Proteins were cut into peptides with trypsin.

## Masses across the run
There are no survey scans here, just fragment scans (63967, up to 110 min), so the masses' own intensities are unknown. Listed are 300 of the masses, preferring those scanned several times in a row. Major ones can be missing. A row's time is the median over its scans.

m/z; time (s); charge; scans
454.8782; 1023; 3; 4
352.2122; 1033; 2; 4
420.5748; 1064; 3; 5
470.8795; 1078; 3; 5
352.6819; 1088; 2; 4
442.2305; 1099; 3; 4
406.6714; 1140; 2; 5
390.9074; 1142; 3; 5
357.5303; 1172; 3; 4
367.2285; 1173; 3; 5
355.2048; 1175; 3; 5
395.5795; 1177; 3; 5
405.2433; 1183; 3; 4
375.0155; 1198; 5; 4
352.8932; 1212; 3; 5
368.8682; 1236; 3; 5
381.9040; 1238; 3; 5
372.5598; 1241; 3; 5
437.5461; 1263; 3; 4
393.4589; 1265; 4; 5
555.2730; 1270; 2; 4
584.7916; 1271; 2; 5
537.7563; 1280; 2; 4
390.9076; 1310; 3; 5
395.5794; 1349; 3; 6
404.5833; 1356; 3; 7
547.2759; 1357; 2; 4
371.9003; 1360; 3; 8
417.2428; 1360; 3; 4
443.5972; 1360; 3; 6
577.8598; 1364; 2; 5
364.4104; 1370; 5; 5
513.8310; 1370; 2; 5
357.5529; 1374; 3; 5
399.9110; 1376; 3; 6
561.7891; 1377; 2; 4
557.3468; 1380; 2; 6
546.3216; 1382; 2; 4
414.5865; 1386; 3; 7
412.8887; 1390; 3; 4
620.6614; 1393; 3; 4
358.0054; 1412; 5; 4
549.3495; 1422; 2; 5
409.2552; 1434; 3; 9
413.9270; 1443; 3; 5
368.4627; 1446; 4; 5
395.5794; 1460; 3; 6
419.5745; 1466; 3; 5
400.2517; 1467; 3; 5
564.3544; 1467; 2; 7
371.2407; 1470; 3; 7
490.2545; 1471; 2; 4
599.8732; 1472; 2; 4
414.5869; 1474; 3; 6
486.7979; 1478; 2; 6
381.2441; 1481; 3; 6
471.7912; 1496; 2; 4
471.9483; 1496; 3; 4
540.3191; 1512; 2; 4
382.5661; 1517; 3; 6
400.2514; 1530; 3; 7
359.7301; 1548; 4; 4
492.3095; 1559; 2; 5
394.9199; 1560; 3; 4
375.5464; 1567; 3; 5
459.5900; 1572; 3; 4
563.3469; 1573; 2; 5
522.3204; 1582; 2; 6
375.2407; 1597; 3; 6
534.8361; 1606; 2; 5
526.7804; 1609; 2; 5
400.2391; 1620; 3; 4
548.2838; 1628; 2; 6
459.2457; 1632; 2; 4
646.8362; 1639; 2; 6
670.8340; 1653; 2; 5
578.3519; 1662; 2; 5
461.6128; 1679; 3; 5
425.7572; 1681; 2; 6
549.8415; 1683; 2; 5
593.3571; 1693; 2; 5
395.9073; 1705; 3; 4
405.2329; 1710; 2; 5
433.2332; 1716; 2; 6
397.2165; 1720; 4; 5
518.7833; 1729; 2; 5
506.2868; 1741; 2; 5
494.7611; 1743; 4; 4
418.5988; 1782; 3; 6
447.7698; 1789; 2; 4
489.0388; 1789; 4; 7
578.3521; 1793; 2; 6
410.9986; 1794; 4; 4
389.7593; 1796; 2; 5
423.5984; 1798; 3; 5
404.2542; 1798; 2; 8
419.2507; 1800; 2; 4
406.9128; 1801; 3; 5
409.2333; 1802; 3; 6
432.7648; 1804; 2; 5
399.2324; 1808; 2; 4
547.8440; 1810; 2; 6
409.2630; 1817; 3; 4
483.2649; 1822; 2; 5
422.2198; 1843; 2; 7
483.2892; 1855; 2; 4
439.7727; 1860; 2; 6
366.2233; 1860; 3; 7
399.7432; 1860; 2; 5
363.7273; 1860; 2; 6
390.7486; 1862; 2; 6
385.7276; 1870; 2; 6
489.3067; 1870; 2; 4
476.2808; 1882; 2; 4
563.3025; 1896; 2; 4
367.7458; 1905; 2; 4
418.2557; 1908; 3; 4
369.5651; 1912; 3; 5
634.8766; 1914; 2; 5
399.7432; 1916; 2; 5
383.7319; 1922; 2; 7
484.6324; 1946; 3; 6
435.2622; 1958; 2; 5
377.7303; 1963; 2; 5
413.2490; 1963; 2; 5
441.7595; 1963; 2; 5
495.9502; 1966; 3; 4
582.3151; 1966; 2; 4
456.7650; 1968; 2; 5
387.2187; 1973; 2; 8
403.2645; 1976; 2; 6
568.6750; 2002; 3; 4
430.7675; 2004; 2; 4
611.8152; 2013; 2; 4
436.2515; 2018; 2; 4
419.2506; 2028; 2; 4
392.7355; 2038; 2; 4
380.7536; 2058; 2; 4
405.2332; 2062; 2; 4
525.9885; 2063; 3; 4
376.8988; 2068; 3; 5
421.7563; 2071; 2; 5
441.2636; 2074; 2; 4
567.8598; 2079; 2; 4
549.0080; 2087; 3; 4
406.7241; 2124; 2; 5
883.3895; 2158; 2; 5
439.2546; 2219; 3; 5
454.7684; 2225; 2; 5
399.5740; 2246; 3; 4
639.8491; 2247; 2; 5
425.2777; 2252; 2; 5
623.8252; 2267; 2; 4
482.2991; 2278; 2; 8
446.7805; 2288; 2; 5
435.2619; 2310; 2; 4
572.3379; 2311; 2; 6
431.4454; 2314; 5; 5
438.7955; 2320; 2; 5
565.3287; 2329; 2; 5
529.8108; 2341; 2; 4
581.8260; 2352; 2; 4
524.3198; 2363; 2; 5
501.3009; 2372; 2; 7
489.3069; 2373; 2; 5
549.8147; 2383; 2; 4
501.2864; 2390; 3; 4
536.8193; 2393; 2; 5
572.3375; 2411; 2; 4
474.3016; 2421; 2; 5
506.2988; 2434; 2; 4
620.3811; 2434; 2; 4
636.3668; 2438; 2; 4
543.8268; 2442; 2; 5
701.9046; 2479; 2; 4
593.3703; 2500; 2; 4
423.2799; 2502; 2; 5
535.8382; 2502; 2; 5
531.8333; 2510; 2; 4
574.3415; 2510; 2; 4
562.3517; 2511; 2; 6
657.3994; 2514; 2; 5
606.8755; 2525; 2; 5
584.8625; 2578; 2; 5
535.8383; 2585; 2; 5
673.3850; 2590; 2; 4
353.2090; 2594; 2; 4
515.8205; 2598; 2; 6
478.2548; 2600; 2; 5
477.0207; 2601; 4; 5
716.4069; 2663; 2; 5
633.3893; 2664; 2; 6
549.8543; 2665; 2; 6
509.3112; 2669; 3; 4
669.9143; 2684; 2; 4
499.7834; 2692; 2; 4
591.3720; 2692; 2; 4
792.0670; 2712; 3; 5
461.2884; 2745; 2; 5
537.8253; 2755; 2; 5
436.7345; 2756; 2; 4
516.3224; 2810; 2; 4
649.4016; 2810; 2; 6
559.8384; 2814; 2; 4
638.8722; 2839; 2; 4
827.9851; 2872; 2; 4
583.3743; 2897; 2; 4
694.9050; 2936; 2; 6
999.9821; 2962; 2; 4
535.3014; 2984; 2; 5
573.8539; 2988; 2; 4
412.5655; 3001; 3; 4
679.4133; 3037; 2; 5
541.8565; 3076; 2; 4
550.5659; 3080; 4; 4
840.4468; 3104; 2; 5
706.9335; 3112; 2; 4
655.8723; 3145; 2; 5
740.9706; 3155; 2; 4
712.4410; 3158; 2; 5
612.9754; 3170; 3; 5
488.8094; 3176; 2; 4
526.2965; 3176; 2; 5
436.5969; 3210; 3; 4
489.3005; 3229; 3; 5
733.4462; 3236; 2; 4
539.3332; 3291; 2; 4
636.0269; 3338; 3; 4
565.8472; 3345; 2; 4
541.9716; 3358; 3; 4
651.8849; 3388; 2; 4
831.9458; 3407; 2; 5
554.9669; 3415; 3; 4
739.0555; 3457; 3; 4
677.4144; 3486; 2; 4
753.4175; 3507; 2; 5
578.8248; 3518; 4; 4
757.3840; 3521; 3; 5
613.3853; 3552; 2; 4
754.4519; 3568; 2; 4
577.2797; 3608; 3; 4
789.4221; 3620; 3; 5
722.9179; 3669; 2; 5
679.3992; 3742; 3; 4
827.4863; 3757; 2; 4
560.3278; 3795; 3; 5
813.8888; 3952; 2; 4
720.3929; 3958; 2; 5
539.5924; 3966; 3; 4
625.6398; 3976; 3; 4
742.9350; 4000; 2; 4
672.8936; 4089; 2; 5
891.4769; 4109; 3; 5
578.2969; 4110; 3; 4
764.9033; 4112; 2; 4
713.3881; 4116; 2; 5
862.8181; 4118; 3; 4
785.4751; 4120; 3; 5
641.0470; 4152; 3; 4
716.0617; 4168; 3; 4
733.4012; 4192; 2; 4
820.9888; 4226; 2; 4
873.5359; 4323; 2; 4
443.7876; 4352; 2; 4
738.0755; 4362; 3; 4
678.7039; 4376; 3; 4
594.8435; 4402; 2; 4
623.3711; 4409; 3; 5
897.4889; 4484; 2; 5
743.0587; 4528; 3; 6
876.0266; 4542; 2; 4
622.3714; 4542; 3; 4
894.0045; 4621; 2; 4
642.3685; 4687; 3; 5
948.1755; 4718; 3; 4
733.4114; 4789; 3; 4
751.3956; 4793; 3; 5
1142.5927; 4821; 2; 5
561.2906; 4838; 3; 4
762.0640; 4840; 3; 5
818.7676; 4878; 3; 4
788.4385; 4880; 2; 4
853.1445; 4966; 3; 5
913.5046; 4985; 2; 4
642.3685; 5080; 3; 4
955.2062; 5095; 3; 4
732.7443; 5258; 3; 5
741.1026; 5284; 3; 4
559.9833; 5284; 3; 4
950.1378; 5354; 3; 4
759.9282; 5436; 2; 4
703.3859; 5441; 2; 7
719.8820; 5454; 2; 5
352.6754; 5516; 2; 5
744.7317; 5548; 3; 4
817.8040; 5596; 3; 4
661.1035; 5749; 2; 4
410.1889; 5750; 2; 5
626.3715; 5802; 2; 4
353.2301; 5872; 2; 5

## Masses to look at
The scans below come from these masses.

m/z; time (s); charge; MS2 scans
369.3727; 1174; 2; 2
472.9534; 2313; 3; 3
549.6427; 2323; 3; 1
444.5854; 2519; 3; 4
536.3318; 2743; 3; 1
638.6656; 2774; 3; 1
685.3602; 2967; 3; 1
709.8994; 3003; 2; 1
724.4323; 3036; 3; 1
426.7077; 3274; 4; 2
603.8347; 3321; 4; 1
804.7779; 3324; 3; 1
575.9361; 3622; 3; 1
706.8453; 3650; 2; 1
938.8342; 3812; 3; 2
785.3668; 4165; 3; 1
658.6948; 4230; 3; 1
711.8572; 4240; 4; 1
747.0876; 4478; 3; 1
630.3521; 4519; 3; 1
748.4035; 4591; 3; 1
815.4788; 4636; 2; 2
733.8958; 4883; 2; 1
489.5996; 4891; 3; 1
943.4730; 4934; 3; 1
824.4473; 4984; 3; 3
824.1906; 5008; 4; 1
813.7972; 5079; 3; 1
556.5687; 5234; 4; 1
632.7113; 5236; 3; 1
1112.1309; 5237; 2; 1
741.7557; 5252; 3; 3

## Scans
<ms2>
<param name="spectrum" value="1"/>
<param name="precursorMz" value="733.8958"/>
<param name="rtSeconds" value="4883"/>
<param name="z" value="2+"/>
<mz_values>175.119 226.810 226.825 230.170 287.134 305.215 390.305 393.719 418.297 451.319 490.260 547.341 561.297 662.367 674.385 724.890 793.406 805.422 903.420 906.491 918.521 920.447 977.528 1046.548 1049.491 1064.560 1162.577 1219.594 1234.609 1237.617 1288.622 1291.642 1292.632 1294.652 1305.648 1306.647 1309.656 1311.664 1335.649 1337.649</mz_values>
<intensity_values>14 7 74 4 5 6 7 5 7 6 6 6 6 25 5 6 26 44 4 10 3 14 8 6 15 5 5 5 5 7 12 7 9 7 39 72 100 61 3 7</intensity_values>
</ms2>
Peak assignments:
ion	m/z
y(7)	805.422
b(4)	793.406
b(3)	662.367
y(9)	1049.491
y(1)	175.119
y(8)	920.447
b(5)	906.491
b(6)	977.528
b(1)	418.297
a(1)	390.305
cleaved tag	305.215
y(4)	490.260
b(2)	547.341
y(5)	561.297
b(7)-H2O	1046.548
precursor-H2O²⁺	724.890
b(7)	1064.560
y(6)	674.385
y(2)-NH3	287.134
y(8)-NH3	903.420
Best candidate: (+304.21)-LEDMIASVER
ID confidence: 99%

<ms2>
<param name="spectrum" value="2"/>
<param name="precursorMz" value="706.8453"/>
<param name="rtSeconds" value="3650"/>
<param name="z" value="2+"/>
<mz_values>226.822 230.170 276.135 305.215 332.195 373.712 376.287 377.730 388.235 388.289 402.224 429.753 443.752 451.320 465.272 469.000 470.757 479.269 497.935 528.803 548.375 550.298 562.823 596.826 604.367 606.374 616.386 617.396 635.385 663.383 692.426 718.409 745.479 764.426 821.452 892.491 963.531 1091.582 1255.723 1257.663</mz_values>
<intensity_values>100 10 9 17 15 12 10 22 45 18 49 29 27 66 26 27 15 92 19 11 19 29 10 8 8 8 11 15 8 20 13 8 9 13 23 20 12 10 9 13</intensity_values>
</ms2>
Peak assignments:
ion	m/z
b(2)	550.298
b(5)	821.452
b(3)	663.383
b(6)	892.491
cleaved tag	305.215
b(4)	764.426
b(7)	963.531
b(8)	1091.582
a(3)	635.385
Best candidate: (+304.21)-NMITGAAQMDG
ID confidence: 99%

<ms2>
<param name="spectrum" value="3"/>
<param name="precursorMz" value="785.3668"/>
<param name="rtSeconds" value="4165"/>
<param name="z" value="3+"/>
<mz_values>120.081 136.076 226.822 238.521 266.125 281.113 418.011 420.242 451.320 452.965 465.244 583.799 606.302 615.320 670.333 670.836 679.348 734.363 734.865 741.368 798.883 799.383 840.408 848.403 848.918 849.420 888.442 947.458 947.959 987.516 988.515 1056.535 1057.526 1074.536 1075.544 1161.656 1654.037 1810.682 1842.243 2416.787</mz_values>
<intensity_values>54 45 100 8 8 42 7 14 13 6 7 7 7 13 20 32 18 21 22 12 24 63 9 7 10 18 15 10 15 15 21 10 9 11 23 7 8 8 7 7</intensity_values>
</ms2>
Peak assignments:
ion	m/z
imm(F)	120.081
imm(Y)	136.076
y(2)	281.113
b(9)²⁺ isotope	670.836
b(11)²⁺	798.883
b(10)²⁺ isotope	734.865
b(10)²⁺	734.363
b(9)²⁺	670.333
b(5)	888.442
b(15)-NH3²⁺ isotope	947.959
b(6)	987.516
b(1)	420.242
b(4)	741.368
b(7)	1074.536
b(15)-NH3²⁺	947.458
b(7)-H2O	1056.535
int HQ	266.125
b(8)²⁺	606.302
b(12)²⁺	848.403
Best candidate: (+304.21)-DGYTFVSHQQEVGTGYFD
ID confidence: 99%

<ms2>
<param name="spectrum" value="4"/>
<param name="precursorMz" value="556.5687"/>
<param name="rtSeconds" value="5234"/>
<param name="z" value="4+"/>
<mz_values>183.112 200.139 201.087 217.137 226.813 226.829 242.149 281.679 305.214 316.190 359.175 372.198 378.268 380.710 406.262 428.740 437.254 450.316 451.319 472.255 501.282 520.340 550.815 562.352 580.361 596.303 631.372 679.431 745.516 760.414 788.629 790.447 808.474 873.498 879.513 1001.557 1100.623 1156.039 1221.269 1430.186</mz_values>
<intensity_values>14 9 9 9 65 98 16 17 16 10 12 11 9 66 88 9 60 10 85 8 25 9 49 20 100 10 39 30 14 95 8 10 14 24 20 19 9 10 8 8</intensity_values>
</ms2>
Peak assignments:
ion	m/z
y(2)	580.361
b(4)	760.414
b(1)	406.262
y(1)	451.319
b(3)	631.372
y(3)	679.431
b(5)	873.498
y(2)-H2O	562.352
y(5)	879.513
b(6)	1001.557
y(2)-H2O²⁺	281.679
int LQ	242.149
cleaved tag	305.214
y(4)	808.474
int QVM	359.175
int PQELQ	596.303
b(7)	1100.623
a(1)	378.268
int AE	201.087
int LQVM	472.255
Best candidate: (+304.21)-TPQELQVMIAEVEK(+304.21)
ID confidence: 99%

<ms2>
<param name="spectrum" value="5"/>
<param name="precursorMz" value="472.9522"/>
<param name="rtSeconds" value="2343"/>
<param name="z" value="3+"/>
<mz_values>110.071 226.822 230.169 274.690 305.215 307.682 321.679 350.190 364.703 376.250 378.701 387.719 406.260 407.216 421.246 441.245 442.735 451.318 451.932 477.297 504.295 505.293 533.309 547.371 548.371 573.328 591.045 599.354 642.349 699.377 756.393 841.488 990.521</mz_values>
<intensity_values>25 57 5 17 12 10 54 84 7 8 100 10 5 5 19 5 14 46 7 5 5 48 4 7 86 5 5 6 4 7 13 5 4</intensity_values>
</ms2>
Peak assignments:
ion	m/z
b(5)²⁺	378.701
y(2)	548.371
b(4)²⁺	350.190
b(3)²⁺	321.679
b(2)	505.293
y(1)	451.318
imm(H)	110.071
y(2)²⁺	274.690
b(5)	756.393
cleaved tag	305.215
b(1)	376.250
b(4)	699.377
a(2)	477.297
b(3)	642.349
Best candidate: (+304.21)-AQ(+0.98)HGGIPK(+304.21)
ID confidence: 99%

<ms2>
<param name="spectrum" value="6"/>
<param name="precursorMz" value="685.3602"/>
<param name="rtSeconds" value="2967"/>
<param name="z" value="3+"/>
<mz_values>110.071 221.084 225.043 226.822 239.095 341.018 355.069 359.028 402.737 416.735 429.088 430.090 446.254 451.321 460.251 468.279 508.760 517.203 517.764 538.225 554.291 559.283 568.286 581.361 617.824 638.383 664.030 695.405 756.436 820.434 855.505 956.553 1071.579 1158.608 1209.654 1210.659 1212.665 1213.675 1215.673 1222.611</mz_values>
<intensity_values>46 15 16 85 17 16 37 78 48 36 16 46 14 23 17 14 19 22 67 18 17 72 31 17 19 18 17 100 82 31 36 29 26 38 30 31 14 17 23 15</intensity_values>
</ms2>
Peak assignments:
ion	m/z
b(4)	695.405
y(8)-CH4SO	756.436
b(8)-H2O²⁺	559.283
b(7)²⁺	517.764
imm(H)	110.071
y(12)-CH4SO	1158.608
y(9)-CH4SO	855.505
b(5)²⁺	416.735
b(8)²⁺	568.286
y(8)	820.434
y(10)-CH4SO	956.553
y(11)-CH4SO	1071.579
b(7)-H2O²⁺	508.760
b(9)²⁺	617.824
b(3)	638.383
precursor-CH4SO³⁺	664.030
b(2)	581.361
b(6)²⁺	460.251
y(12)	1222.611
b(1)	468.279
Best candidate: (+304.21)-YIGGHSDTVGGM(+15.99)VVVSR
ID confidence: 99%

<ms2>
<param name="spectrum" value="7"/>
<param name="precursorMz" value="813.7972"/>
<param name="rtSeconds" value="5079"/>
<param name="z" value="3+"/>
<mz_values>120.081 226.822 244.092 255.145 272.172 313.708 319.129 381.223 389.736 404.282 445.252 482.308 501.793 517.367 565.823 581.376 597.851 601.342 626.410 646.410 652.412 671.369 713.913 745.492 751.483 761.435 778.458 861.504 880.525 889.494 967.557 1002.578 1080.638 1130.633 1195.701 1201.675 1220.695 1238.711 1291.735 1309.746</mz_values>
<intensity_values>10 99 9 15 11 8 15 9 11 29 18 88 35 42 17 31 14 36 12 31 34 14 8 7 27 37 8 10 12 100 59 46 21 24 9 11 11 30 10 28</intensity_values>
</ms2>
Peak assignments:
ion	m/z
b(5)	889.494
y(4)	482.308
y(9)	967.557
b(6)	1002.578
b(2)	517.367
b(4)	761.435
y(6)	652.412
y(5)	581.376
b(3)	646.410
y(12)	1238.711
b(1)	404.282
y(13)	1309.746
y(7)	751.483
b(7)	1130.633
y(10)	1080.638
y(2)-NH3	255.145
y(8)	880.525
y(2)	272.172
b(8)	1201.675
y(12)-H2O	1220.695
y(13)-H2O	1291.735
a(5)	861.504
int DQ	244.092
Best candidate: (+304.21)-VIEDQLQAGTLSEVAVPLPR
ID confidence: 99%

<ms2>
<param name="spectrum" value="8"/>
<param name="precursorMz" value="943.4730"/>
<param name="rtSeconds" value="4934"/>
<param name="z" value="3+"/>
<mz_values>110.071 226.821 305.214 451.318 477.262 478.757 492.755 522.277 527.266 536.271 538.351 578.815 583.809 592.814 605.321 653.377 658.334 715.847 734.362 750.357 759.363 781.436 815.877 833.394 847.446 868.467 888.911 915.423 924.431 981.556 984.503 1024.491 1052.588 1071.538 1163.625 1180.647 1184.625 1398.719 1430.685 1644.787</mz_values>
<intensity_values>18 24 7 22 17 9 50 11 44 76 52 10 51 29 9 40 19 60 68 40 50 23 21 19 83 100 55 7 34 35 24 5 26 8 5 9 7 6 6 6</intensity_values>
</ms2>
Peak assignments:
ion	m/z
y(5)	868.467
b(5)	847.446
b(7)²⁺	536.271
b(4)	734.362
b(10)²⁺	715.847
b(13)²⁺	888.911
y(2)	538.351
b(8)-H2O²⁺	583.809
b(11)²⁺	759.363
b(6)²⁺	492.755
b(7)-H2O²⁺	527.266
y(3)	653.377
b(11)-H2O²⁺	750.357
y(6)	981.556
b(14)²⁺	924.431
b(8)²⁺	592.814
y(7)	1052.588
b(6)	984.503
y(4)	781.436
y(1)	451.318
b(12)-H2O²⁺	815.877
b(9)²⁺	658.334
imm(H)	110.071
b(2)	477.262
b(3)	605.321
y(8)	1180.647
b(7)	1071.538
b(14)-H2O²⁺	915.423
b(8)	1184.625
cleaved tag	305.214
b(10)	1430.685
y(10)	1398.719
y(12)	1644.787
y(8)-NH3	1163.625
b(16)²⁺	1024.491
Best candidate: (+304.21)-GDQEIHSLMDSMQAISQDSK(+304.21)
ID confidence: 99%

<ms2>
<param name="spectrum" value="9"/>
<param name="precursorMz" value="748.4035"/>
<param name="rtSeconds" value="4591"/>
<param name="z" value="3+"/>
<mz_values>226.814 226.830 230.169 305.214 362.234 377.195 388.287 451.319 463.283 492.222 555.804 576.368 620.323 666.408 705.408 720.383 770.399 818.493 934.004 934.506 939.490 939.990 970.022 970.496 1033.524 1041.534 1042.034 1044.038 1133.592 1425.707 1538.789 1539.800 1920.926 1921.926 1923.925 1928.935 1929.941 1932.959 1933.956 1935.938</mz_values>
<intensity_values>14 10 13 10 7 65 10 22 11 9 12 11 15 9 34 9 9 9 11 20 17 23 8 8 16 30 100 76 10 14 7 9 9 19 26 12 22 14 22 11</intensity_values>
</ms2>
Peak assignments:
ion	m/z
y(3)	377.195
b(4)	705.408
b(11)²⁺ isotope	934.506
y(7)²⁺	620.323
y(9)	1425.707
y(6)²⁺	555.804
b(2)	463.283
b(3)	576.368
b(11)²⁺	934.004
cleaved tag	305.214
b(8)	1133.592
y(10) isotope	1539.800
y(4)	492.222
b(5)	818.493
y(10)	1538.789
b(1)	362.234
Best candidate: (+304.21)-GTLELGEEWK(+304.21)DAMR
ID confidence: 99%

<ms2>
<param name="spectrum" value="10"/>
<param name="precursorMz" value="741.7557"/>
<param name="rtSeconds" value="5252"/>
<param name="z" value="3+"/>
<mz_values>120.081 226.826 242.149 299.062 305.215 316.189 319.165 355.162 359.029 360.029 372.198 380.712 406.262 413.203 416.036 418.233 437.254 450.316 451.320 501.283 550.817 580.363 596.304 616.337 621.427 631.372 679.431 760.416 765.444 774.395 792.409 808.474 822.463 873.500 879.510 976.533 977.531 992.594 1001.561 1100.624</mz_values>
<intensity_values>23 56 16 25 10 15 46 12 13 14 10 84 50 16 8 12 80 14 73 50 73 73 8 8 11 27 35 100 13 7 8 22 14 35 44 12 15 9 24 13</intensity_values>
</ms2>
Same neutral mass as scan 4, at another charge and at about the same time. The peaks in common include scan 4's b(5), b(6), b(7), y(1), y(2), y(3), y(4) and y(5).
Peak assignments:
ion	m/z
b(4)	760.416
y(1)	451.320
y(2)	580.363
b(1)	406.262
y(5)	879.510
b(5)	873.500
y(3)	679.431
b(3)	631.372
b(6)	1001.561
y(4)	808.474
int LQ	242.149
b(7)	1100.624
int PQE	355.162
cleaved tag	305.215
y(6)	992.594
int PQELQ	596.304
Best candidate: (+304.21)-TPQELQVMIAEVEK(+304.21)
ID confidence: 99%

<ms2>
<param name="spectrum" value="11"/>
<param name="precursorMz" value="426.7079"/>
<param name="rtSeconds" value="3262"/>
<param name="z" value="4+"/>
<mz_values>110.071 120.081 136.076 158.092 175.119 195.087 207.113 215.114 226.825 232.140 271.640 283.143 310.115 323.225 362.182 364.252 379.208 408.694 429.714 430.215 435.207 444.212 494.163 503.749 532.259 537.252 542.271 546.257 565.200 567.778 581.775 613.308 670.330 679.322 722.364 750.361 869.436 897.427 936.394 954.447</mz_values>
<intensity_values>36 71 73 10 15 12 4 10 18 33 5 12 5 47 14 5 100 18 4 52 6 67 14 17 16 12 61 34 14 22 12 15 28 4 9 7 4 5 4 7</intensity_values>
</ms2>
Peak assignments:
ion	m/z
y(3)	379.208
imm(Y)	136.076
imm(F)	120.081
b(6)²⁺	444.212
y(4)	542.271
imm(H)	110.071
b(8)²⁺	546.257
y(2)	232.140
y(6)	670.330
b(5)²⁺	408.694
y(5)	613.308
y(1)	175.119
y(3)-NH3	362.182
b(9)²⁺	581.775
b(8)-H2O²⁺	537.252
y(2)-NH3	215.114
y(1)-NH3	158.092
b(6)-H2O²⁺	435.207
y(4)²⁺	271.640
Best candidate: (+304.21)-HGDDSAFGAYFGR
ID confidence: 99%

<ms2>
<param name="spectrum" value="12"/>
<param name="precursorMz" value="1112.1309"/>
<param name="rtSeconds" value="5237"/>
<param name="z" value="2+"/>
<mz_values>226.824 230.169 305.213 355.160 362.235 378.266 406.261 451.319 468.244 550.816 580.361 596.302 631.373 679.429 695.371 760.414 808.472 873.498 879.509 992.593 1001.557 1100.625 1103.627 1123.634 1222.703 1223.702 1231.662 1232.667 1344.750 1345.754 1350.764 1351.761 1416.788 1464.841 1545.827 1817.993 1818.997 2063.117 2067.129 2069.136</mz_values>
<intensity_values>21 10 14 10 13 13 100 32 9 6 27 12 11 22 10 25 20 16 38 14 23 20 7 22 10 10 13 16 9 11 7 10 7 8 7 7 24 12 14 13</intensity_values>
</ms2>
The same neutral mass as scan 4, at another charge and at about the same time. The peaks in common include that scan's b(5), b(6), b(7), y(1), y(2), y(3), y(4) and y(5).
Peak assignments:
ion	m/z
b(1)	406.261
y(5)	879.509
y(1)	451.319
y(2)	580.361
b(4)	760.414
b(6)	1001.557
y(7)	1123.634
y(3)	679.429
y(4)	808.472
b(7)	1100.625
b(8) isotope	1232.667
b(5)	873.498
y(6)	992.593
cleaved tag	305.213
b(8)	1231.662
a(1)	378.266
int PQELQ	596.302
b(3)	631.373
b(9) isotope	1345.754
y(8) isotope	1223.702
int PQELQV	695.371
int PQE	355.160
y(8)	1222.703
y(9) isotope	1351.761
b(9)	1344.750
int PQEL	468.244
y(13)	1817.993
y(9)	1350.764
Best candidate: (+304.21)-TPQELQVMIAEVEK(+304.21)
ID confidence: 99%

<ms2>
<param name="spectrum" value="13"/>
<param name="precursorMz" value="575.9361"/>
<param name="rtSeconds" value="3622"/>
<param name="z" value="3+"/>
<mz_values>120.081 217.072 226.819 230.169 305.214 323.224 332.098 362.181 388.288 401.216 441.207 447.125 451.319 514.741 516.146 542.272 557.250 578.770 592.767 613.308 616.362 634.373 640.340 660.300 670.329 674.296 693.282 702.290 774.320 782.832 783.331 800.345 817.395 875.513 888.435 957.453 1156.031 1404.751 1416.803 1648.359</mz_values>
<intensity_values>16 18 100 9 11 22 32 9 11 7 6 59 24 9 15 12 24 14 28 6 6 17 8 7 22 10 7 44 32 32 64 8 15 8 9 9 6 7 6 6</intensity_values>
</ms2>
Against scan 11, the neutral mass is about 21.98 Da heavier. The peaks in common include that scan's y(4), y(5) and y(6). Shifted by that mass, divided by the ion's charge: that scan's b(8)²⁺ to 557.250, b(9)²⁺ to 592.767.
Peak assignments:
ion	m/z
b(9)²⁺	592.767
b(8)²⁺	557.250
y(6)	670.329
imm(F)	120.081
y(7)	817.395
y(4)	542.272
cleaved tag	305.214
b(10)²⁺	674.296
y(3)-NH3	362.181
y(8)	888.435
y(9)-H2O	957.453
y(5)	613.308
Best candidate: (+304.21)-HGDDSAFGAYFGR plus a sodium ion in place of a proton (+21.982 Da), site not determined
ID confidence: 90%

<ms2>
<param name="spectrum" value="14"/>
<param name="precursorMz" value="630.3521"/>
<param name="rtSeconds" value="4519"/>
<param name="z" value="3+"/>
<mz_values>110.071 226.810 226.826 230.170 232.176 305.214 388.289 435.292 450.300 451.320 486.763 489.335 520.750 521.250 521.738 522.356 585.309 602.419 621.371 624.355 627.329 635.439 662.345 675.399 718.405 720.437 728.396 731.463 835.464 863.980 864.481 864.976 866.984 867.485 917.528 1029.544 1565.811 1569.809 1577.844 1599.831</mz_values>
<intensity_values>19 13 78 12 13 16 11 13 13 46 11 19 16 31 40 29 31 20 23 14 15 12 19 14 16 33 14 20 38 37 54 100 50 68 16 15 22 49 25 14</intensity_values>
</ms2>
Peak assignments:
ion	m/z
y(7)	835.464
y(6)	720.437
b(8)²⁺	585.309
y(5)	621.371
b(3)	602.419
b(4)	731.463
b(2)	489.335
imm(H)	110.071
b(6)	917.528
cleaved tag	305.214
y(9)	1029.544
precursor-H2O³⁺	624.355
y(8)²⁺	486.763
Best candidate: (+304.21)-ALLEEGHDVYALVR
ID confidence: 99%

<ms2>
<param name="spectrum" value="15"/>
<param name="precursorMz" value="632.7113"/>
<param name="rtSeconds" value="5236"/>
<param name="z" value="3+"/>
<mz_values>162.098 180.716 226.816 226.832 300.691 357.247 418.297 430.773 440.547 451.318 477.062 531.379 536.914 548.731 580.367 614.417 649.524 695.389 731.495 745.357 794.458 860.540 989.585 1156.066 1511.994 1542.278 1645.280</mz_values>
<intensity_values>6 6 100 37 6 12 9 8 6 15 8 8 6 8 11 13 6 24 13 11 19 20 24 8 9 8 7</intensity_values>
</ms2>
Peak assignments:
ion	m/z
y(3)	695.389
b(6)	989.585
b(5)	860.540
y(4)	794.458
y(1)	451.318
b(4)	731.495
b(3)-H2O	614.417
y(2)	580.367
b(1)	418.297
b(2)	531.379
Best candidate: (+304.21)-IITVEEIVDEK(+304.21)
ID confidence: 99%

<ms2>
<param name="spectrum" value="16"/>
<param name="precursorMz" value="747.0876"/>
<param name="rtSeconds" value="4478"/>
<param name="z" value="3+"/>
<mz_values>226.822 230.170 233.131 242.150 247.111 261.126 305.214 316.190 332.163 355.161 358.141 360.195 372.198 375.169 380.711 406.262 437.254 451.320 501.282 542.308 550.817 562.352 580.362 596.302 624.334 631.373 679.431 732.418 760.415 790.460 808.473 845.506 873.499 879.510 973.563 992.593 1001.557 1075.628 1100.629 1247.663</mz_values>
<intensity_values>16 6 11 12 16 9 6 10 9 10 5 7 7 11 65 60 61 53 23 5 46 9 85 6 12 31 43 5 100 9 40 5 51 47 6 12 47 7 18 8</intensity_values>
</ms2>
Compared with scan 12, this peptide measures about 15.99 Da heavier. Shared peaks include that scan's b(6), b(7), y(1), y(2), y(3), y(4), y(5) and y(6). Moved by the same mass: that scan's b(8) to 1247.663.
Peak assignments:
ion	m/z
b(4)	760.415
y(2)	580.362
b(1)	406.262
y(1)	451.320
b(5)	873.499
y(5)	879.510
b(6)	1001.557
y(3)	679.431
y(4)	808.473
b(3)	631.373
b(7)	1100.629
int VM(+15.99)	247.111
int LQ	242.150
y(6)	992.593
int QVM(+15.99)	375.169
int M(+15.99)I-CO	233.131
int PQE	355.161
y(2)-H2O	562.352
y(4)-H2O	790.460
int M(+15.99)IA	332.163
int M(+15.99)I	261.126
b(8)	1247.663
y(7)-CH4SO	1075.628
int VM(+15.99)I	360.195
cleaved tag	305.214
int PQELQ	596.302
a(6)	973.563
a(5)	845.506
a(4)	732.418
Best candidate: (+304.21)-TPQELQVM(+15.99)IAEVEK(+304.21)
ID confidence: 99%

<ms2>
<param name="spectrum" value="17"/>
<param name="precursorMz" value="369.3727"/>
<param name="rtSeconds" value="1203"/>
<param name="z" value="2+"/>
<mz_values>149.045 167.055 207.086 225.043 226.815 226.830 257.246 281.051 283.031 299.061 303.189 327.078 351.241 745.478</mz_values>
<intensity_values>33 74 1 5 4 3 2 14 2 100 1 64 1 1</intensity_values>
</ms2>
Peak assignments: -
Best candidate: no peptide assigned

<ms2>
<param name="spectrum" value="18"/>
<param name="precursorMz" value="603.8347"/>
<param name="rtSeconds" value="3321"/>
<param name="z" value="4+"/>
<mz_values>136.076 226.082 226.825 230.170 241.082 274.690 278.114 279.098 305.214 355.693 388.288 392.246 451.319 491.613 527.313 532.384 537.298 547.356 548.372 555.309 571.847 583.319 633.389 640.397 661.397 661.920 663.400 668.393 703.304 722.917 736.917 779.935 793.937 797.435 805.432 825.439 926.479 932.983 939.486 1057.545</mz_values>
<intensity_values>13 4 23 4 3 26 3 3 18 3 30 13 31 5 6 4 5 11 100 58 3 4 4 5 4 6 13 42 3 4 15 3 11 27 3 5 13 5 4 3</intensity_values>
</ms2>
Peak assignments:
ion	m/z
y(2)	548.372
b(2)	555.309
b(3)	668.393
y(1)	451.319
b(4)	797.435
y(2)²⁺	274.690
cleaved tag	305.214
b(7)²⁺	736.917
y(3)	663.400
imm(Y)	136.076
b(1)	392.246
b(5)	926.479
b(8)²⁺	793.937
int NK(+304.21)	547.356
a(2)	527.313
a(3)	640.397
b(2)-H2O	537.298
b(10)²⁺	932.983
int K(+304.21)NYD	825.439
int NK(+304.21)N	661.397
int NY	278.114
int EENK(+304.21)	805.432
int YD	279.098
Best candidate: (+304.21)-SYLEENK(+304.21)NYDPK(+304.21)
ID confidence: 99%

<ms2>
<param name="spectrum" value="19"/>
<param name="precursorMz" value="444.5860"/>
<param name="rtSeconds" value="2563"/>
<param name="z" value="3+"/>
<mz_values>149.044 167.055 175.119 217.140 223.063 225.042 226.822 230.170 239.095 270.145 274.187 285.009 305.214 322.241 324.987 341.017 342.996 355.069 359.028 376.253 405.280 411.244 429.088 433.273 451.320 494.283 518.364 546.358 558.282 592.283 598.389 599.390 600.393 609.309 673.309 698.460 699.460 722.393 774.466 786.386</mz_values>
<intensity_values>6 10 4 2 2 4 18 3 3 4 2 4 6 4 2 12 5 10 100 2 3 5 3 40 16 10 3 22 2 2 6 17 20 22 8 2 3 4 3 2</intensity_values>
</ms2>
Peak assignments:
ion	m/z
b(1)	433.273
y(5)-CH4SO	609.309
b(2)	546.358
y(4)-CH4SO	494.283
y(5)	673.309
cleaved tag	305.214
y(3)	411.244
y(6)-CH4SO	722.393
y(1)	175.119
a(2)	518.364
a(1)	405.280
b(4)	774.466
y(4)	558.282
y(2)	274.187
y(6)	786.386
Best candidate: (+304.21)-QLIDM(+15.99)HVR
ID confidence: 99%

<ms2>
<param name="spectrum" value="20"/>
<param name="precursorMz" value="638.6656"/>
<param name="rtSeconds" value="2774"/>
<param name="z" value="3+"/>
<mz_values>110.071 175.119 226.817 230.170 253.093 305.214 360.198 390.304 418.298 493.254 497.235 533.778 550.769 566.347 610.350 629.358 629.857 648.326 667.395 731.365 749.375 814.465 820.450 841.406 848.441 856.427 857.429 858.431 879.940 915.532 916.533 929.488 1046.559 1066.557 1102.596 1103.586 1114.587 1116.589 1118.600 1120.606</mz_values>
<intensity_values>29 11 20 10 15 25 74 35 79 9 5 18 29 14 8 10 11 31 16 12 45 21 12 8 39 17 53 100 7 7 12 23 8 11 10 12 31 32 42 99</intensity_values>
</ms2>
Peak assignments:
ion	m/z
b(4)	749.375
b(5)	848.441
b(3)	648.326
imm(H)	110.071
b(7)²⁺	550.769
cleaved tag	305.214
y(5)	929.488
y(4)	814.465
y(6)²⁺	533.778
y(3)	667.395
y(2)	566.347
a(5)	820.450
b(4)-H2O	731.365
y(6)	1066.557
b(6)²⁺	493.254
Best candidate: (+304.21)-NNDTVHDFTK(+304.21)D
ID confidence: 99%

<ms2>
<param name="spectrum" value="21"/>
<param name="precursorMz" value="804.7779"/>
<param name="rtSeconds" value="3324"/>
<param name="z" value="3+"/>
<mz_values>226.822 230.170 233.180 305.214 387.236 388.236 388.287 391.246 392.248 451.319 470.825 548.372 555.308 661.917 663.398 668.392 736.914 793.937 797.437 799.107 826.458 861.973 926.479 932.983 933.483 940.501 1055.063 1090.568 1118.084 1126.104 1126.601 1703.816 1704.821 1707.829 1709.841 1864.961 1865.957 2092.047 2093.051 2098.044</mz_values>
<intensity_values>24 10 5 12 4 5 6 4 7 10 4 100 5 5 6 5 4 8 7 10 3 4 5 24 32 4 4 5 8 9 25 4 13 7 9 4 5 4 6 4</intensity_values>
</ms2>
Same neutral mass as scan 18, at another charge and at about the same time. Shared peaks include that scan's b(4), b(5), b(7)²⁺, b(8)²⁺, b(10)²⁺, y(1), y(2) and y(3).
Peak assignments:
ion	m/z
y(2)	548.372
b(10)²⁺ isotope	933.483
b(10)²⁺	932.983
cleaved tag	305.214
precursor-NH3³⁺	799.107
y(1)	451.319
b(8)²⁺	793.937
b(1)	392.248
b(4)	797.437
y(3)	663.398
b(3)	668.392
b(5)	926.479
b(10) isotope	1865.957
b(2)	555.308
b(7)²⁺	736.914
y(5)	940.501
b(10)	1864.961
y(4)	826.458
Best candidate: (+304.21)-SYLEENK(+304.21)NYDPK(+304.21)
ID confidence: 99%

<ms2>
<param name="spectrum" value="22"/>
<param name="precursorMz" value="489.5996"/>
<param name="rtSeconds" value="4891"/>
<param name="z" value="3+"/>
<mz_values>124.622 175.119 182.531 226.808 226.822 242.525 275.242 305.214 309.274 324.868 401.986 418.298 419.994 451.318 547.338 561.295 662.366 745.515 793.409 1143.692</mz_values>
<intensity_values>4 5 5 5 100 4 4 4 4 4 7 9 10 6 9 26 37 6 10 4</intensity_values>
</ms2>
Same neutral mass as scan 1, in a different charge state and at about the same time. Recurring here: scan 1's b(1), b(2), b(3), b(4), y(1) and y(5).
Peak assignments:
ion	m/z
b(3)	662.366
y(5)	561.295
b(4)	793.409
b(1)	418.298
b(2)	547.338
y(1)	175.119
cleaved tag	305.214
Best candidate: (+304.21)-LEDMIASVER
ID confidence: 99%

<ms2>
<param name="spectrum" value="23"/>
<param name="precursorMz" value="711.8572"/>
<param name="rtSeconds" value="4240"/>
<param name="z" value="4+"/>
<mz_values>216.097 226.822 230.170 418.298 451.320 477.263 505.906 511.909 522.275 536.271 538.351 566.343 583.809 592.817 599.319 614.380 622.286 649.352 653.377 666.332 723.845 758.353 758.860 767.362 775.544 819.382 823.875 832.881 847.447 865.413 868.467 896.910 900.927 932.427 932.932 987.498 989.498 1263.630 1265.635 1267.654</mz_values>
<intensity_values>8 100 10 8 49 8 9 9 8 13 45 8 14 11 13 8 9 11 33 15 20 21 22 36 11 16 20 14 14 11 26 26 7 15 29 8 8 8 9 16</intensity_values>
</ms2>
Relative to scan 8, this peptide measures about 16.00 Da heavier. The peaks in common include scan 8's b(2), b(5), b(7)²⁺, b(8)²⁺, y(1), y(2), y(3) and y(5). Moved by the same mass, divided by the ion's charge: scan 8's b(9)²⁺ to 666.332, b(10)²⁺ to 723.845, b(11)²⁺ to 767.362, b(13)²⁺ to 896.910, b(14)²⁺ to 932.427.
Peak assignments:
ion	m/z
y(1)	451.320
y(2)	538.351
b(11)²⁺	767.362
y(3)	653.377
b(14)²⁺ isotope	932.932
y(5)	868.467
b(13)²⁺	896.910
b(11)-H2O²⁺ isotope	758.860
b(11)-H2O²⁺	758.353
b(10)²⁺	723.845
b(12)-H2O²⁺	823.875
b(9)-CH4SO	1267.654
b(9)²⁺	666.332
b(14)²⁺	932.427
b(5)	847.447
b(12)²⁺	832.881
b(8)-H2O²⁺	583.809
b(7)²⁺	536.271
b(8)²⁺	592.817
b(2)	477.263
int SQ	216.097
Best candidate: (+304.21)-GDQEIHSLM(+15.99)DSMQAISQDSK(+304.21)
ID confidence: 99%

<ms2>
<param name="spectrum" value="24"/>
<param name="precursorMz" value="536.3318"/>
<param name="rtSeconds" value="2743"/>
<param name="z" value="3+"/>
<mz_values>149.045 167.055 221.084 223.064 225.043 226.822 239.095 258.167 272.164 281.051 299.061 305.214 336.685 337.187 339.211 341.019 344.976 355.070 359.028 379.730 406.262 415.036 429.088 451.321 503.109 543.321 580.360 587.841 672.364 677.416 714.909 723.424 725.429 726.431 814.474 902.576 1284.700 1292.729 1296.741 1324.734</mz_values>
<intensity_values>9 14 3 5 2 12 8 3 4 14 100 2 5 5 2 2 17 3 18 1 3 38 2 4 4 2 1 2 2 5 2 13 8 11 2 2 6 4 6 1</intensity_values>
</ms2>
Peak assignments:
ion	m/z
y(3)	677.416
y(1)	451.321
cleaved tag	305.214
y(3)²⁺	339.211
b(5)-NH3	814.474
y(2)	580.360
Best candidate: (+304.21)-VVRDGVPEK(+304.21)
ID confidence: 90%

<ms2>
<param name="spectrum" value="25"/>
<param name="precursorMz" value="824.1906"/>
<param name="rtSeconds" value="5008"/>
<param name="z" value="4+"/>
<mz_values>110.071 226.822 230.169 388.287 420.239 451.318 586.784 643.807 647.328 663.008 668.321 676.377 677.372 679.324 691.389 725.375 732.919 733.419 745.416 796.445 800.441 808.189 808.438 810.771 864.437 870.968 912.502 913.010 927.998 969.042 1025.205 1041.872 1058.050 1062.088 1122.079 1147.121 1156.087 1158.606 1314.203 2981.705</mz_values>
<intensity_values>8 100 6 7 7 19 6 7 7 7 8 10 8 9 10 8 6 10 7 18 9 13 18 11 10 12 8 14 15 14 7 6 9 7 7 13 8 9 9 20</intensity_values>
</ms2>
Peak assignments:
ion	m/z
y(1)	451.318
precursor-CH4SO⁴⁺ isotope	808.438
y(11)-H2O²⁺	796.445
y(14)²⁺	969.042
y(13)²⁺ isotope	913.010
y(18)²⁺	1147.121
precursor-CH4SO⁴⁺	808.189
y(19)³⁺	810.771
b(5)	864.437
y(9)²⁺	691.389
b(10)²⁺	679.324
b(5)-CH4SO	800.441
imm(H)	110.071
y(13)²⁺	912.502
b(3)	668.321
b(9)²⁺	643.807
b(1)	420.239
b(8)²⁺	586.784
Best candidate: (+304.21)-DM(+15.99)TPVHGNNAILTIDRDIQEAAFK(+304.21)
ID confidence: 90%

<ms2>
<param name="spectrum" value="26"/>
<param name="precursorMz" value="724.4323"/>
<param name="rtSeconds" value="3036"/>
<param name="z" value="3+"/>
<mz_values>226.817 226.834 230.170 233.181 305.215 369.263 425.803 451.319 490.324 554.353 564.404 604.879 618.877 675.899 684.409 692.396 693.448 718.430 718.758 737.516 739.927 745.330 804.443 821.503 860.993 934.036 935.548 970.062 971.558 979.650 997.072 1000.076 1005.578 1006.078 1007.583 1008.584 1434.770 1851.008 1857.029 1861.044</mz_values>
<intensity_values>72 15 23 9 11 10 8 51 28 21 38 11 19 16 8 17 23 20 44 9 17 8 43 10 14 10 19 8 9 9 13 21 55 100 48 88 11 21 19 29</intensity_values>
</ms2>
Peak assignments:
ion	m/z
y(1)	451.319
precursor-NH3³⁺	718.758
b(8)²⁺	804.443
y(2)	564.404
b(3)²⁺	490.324
y(3)	693.448
b(4)²⁺	554.353
precursor-H2O³⁺	718.430
b(5)²⁺	618.877
y(5)	935.548
b(7)²⁺	739.927
b(6)²⁺	675.899
b(9)²⁺	860.993
cleaved tag	305.215
y(9)	1434.770
b(1)²⁺	369.263
y(4)	821.503
b(3)	979.650
b(1)	737.516
b(2)²⁺	425.803
Best candidate: (+304.21)-K(+304.21)LEQENQELK(+304.21)
ID confidence: 99%

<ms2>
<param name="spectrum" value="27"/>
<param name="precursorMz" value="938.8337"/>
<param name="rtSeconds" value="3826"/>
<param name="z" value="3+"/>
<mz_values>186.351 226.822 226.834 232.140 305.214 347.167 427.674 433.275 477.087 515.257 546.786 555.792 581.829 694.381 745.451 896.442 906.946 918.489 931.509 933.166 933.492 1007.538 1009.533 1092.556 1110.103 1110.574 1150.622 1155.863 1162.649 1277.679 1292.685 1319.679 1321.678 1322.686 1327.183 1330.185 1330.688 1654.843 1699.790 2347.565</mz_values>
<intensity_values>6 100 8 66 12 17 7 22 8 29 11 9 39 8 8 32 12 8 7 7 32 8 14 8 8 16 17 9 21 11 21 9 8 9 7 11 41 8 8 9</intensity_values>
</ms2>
Peak assignments:
ion	m/z
y(2)	232.140
y(9)²⁺	581.829
b(5)	896.442
y(5)	515.257
b(1)	433.275
y(9)	1162.649
b(9)-H2O	1292.685
b(16)²⁺	1150.622
y(3)	347.167
b(7)	1110.574
b(6)	1009.533
cleaved tag	305.214
y(10)	1277.679
b(3)	694.381
b(7)-H2O	1092.556
precursor-NH3³⁺	933.166
Best candidate: (+304.21)-QFNSDITVTNLDGTGK(+304.21)PAN(+0.98)GR
ID confidence: 99%

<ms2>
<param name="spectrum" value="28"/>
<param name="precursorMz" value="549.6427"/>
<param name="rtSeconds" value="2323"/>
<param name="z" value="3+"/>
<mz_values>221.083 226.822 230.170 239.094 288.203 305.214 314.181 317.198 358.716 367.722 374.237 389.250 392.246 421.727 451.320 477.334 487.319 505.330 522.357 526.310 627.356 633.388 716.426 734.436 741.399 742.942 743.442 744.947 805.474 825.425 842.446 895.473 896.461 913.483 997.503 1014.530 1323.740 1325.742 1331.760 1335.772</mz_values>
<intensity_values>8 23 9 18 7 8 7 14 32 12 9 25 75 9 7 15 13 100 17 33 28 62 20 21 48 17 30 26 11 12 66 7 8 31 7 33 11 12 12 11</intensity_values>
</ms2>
Peak assignments:
ion	m/z
b(2)	505.330
b(1)	392.246
y(7)	842.446
b(3)	633.388
y(6)	741.399
y(9)	1014.530
y(4)	526.310
y(8)	913.483
y(5)	627.356
y(3)	389.250
b(4)	734.436
b(4)-H2O	716.426
a(2)	477.334
b(2)-H2O	487.319
y(7)-NH3	825.425
b(5)	805.474
y(7)²⁺	421.727
cleaved tag	305.214
y(8)-NH3	896.461
y(8)-H2O	895.473
y(2)	288.203
y(5)²⁺	314.181
y(9)-NH3	997.503
Best candidate: (+304.21)-SIQTATNTHTLR
ID confidence: 99%

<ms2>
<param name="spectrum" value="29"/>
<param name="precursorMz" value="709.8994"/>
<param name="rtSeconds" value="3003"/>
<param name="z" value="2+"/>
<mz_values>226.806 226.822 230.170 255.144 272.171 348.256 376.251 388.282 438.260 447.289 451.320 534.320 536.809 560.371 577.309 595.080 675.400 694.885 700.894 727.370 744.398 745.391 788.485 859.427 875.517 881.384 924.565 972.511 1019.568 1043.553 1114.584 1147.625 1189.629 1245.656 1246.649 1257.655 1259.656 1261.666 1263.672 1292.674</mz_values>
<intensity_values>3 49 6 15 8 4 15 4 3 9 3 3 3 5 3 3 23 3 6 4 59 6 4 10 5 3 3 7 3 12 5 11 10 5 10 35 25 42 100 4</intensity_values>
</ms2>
Peak assignments:
ion	m/z
y(7)	744.398
b(4)	675.400
y(2)-NH3	255.144
b(1)	376.251
y(10)	1043.553
b(9)	1147.625
y(8)	859.427
b(2)	447.289
y(2)	272.171
y(9)	972.511
precursor-H2O²⁺	700.894
b(3)	560.371
b(6)	875.517
b(5)	788.485
y(7)-NH3	727.370
a(1)	348.256
b(8)	1019.568
Best candidate: (+304.21)-AAIDLSSGQPR
ID confidence: 99%

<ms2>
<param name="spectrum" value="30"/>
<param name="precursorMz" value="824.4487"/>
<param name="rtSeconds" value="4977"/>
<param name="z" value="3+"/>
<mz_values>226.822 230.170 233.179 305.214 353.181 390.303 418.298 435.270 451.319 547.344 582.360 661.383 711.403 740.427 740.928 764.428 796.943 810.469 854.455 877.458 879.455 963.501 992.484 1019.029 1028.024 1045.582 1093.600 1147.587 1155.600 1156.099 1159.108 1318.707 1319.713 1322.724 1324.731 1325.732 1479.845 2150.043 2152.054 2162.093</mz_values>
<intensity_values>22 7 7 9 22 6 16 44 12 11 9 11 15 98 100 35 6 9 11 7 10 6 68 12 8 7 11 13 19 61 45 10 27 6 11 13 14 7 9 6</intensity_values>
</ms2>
Peak assignments:
ion	m/z
y(10)²⁺ isotope	740.928
y(10)²⁺	740.427
b(6)	992.484
y(3)	435.270
y(6)	764.428
b(1)	418.298
y(10)	1479.845
b(13)²⁺	1019.029
b(10)²⁺	854.455
b(3)	661.383
b(2)	547.344
y(7)	879.455
cleaved tag	305.214
b(5)	877.458
a(1)	390.303
b(9)²⁺	796.943
Best candidate: (+304.21)-LENSEDPAK(+304.21)DLTDIFR
ID confidence: 99%

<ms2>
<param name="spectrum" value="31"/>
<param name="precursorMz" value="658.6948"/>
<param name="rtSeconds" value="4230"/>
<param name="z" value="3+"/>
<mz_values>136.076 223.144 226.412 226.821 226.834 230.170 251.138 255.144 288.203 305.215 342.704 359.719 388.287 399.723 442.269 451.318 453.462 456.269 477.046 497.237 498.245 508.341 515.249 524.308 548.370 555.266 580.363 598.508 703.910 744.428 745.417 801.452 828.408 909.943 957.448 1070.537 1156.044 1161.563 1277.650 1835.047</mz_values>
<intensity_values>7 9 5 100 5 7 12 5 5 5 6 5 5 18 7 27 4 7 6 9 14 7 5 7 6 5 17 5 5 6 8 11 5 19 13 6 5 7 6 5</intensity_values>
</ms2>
Peak assignments: -
Best candidate: none found

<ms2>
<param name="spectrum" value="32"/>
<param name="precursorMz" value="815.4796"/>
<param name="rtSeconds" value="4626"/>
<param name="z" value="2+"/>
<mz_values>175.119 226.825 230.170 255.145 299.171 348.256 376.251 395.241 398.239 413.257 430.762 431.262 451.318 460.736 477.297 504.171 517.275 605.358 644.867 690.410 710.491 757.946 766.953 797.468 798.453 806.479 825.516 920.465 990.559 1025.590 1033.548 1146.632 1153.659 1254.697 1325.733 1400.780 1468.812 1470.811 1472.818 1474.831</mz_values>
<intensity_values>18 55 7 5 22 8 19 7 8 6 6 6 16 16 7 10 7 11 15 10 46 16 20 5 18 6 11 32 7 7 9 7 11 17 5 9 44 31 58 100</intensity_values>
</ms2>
Peak assignments:
ion	m/z
y(6)	710.491
b(7)	920.465
b(1)	376.251
y(12)	1254.697
b(12)²⁺	757.946
b(4)	605.358
y(11)	1153.659
y(7)	825.516
b(8)	1033.548
a(1)	348.256
y(9)	1025.590
b(9)	1146.632
b(2)	477.297
y(7)²⁺	413.257
precursor-H2O²⁺	806.479
y(2)-NH3	255.145
Best candidate: (+304.21)-ATGAAEDLLIVRP
ID confidence: 99%

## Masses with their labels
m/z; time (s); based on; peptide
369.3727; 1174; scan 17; not assigned
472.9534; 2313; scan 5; (+304.21)-AQ(+0.98)HGGIPK(+304.21)
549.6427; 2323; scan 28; (+304.21)-SIQTATNTHTLR
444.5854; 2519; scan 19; (+304.21)-QLIDM(+15.99)HVR
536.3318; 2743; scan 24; (+304.21)-VVRDGVPEK(+304.21)
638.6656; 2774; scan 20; (+304.21)-NNDTVHDFTK(+304.21)D
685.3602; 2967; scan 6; (+304.21)-YIGGHSDTVGGM(+15.99)VVVSR
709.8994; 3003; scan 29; (+304.21)-AAIDLSSGQPR
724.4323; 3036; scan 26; (+304.21)-K(+304.21)LEQENQELK(+304.21)
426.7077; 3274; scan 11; (+304.21)-HGDDSAFGAYFGR
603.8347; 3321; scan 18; (+304.21)-SYLEENK(+304.21)NYDPK(+304.21)
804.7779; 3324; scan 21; (+304.21)-SYLEENK(+304.21)NYDPK(+304.21)
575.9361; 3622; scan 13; (+304.21)-HGDDSAFGAYFGR, carrying a sodium ion in place of a proton (+21.982 Da) at an undetermined site
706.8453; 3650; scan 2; (+304.21)-NMITGAAQMDG
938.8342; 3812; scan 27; (+304.21)-QFNSDITVTNLDGTGK(+304.21)PAN(+0.98)GR
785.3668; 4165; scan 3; (+304.21)-DGYTFVSHQQEVGTGYFD
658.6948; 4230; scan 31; not assigned
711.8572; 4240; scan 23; (+304.21)-GDQEIHSLM(+15.99)DSMQAISQDSK(+304.21)
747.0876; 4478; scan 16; (+304.21)-TPQELQVM(+15.99)IAEVEK(+304.21)
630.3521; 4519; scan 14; (+304.21)-ALLEEGHDVYALVR
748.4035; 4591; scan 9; (+304.21)-GTLELGEEWK(+304.21)DAMR
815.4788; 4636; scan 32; (+304.21)-ATGAAEDLLIVRP
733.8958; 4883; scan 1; (+304.21)-LEDMIASVER
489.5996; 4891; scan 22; (+304.21)-LEDMIASVER
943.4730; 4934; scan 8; (+304.21)-GDQEIHSLMDSMQAISQDSK(+304.21)
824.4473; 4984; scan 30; (+304.21)-LENSEDPAK(+304.21)DLTDIFR
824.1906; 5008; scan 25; (+304.21)-DM(+15.99)TPVHGNNAILTIDRDIQEAAFK(+304.21)
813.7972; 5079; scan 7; (+304.21)-VIEDQLQAGTLSEVAVPLPR
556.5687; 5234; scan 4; (+304.21)-TPQELQVMIAEVEK(+304.21)
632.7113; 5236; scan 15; (+304.21)-IITVEEIVDEK(+304.21)
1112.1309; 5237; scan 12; (+304.21)-TPQELQVMIAEVEK(+304.21)
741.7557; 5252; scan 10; (+304.21)-TPQELQVMIAEVEK(+304.21)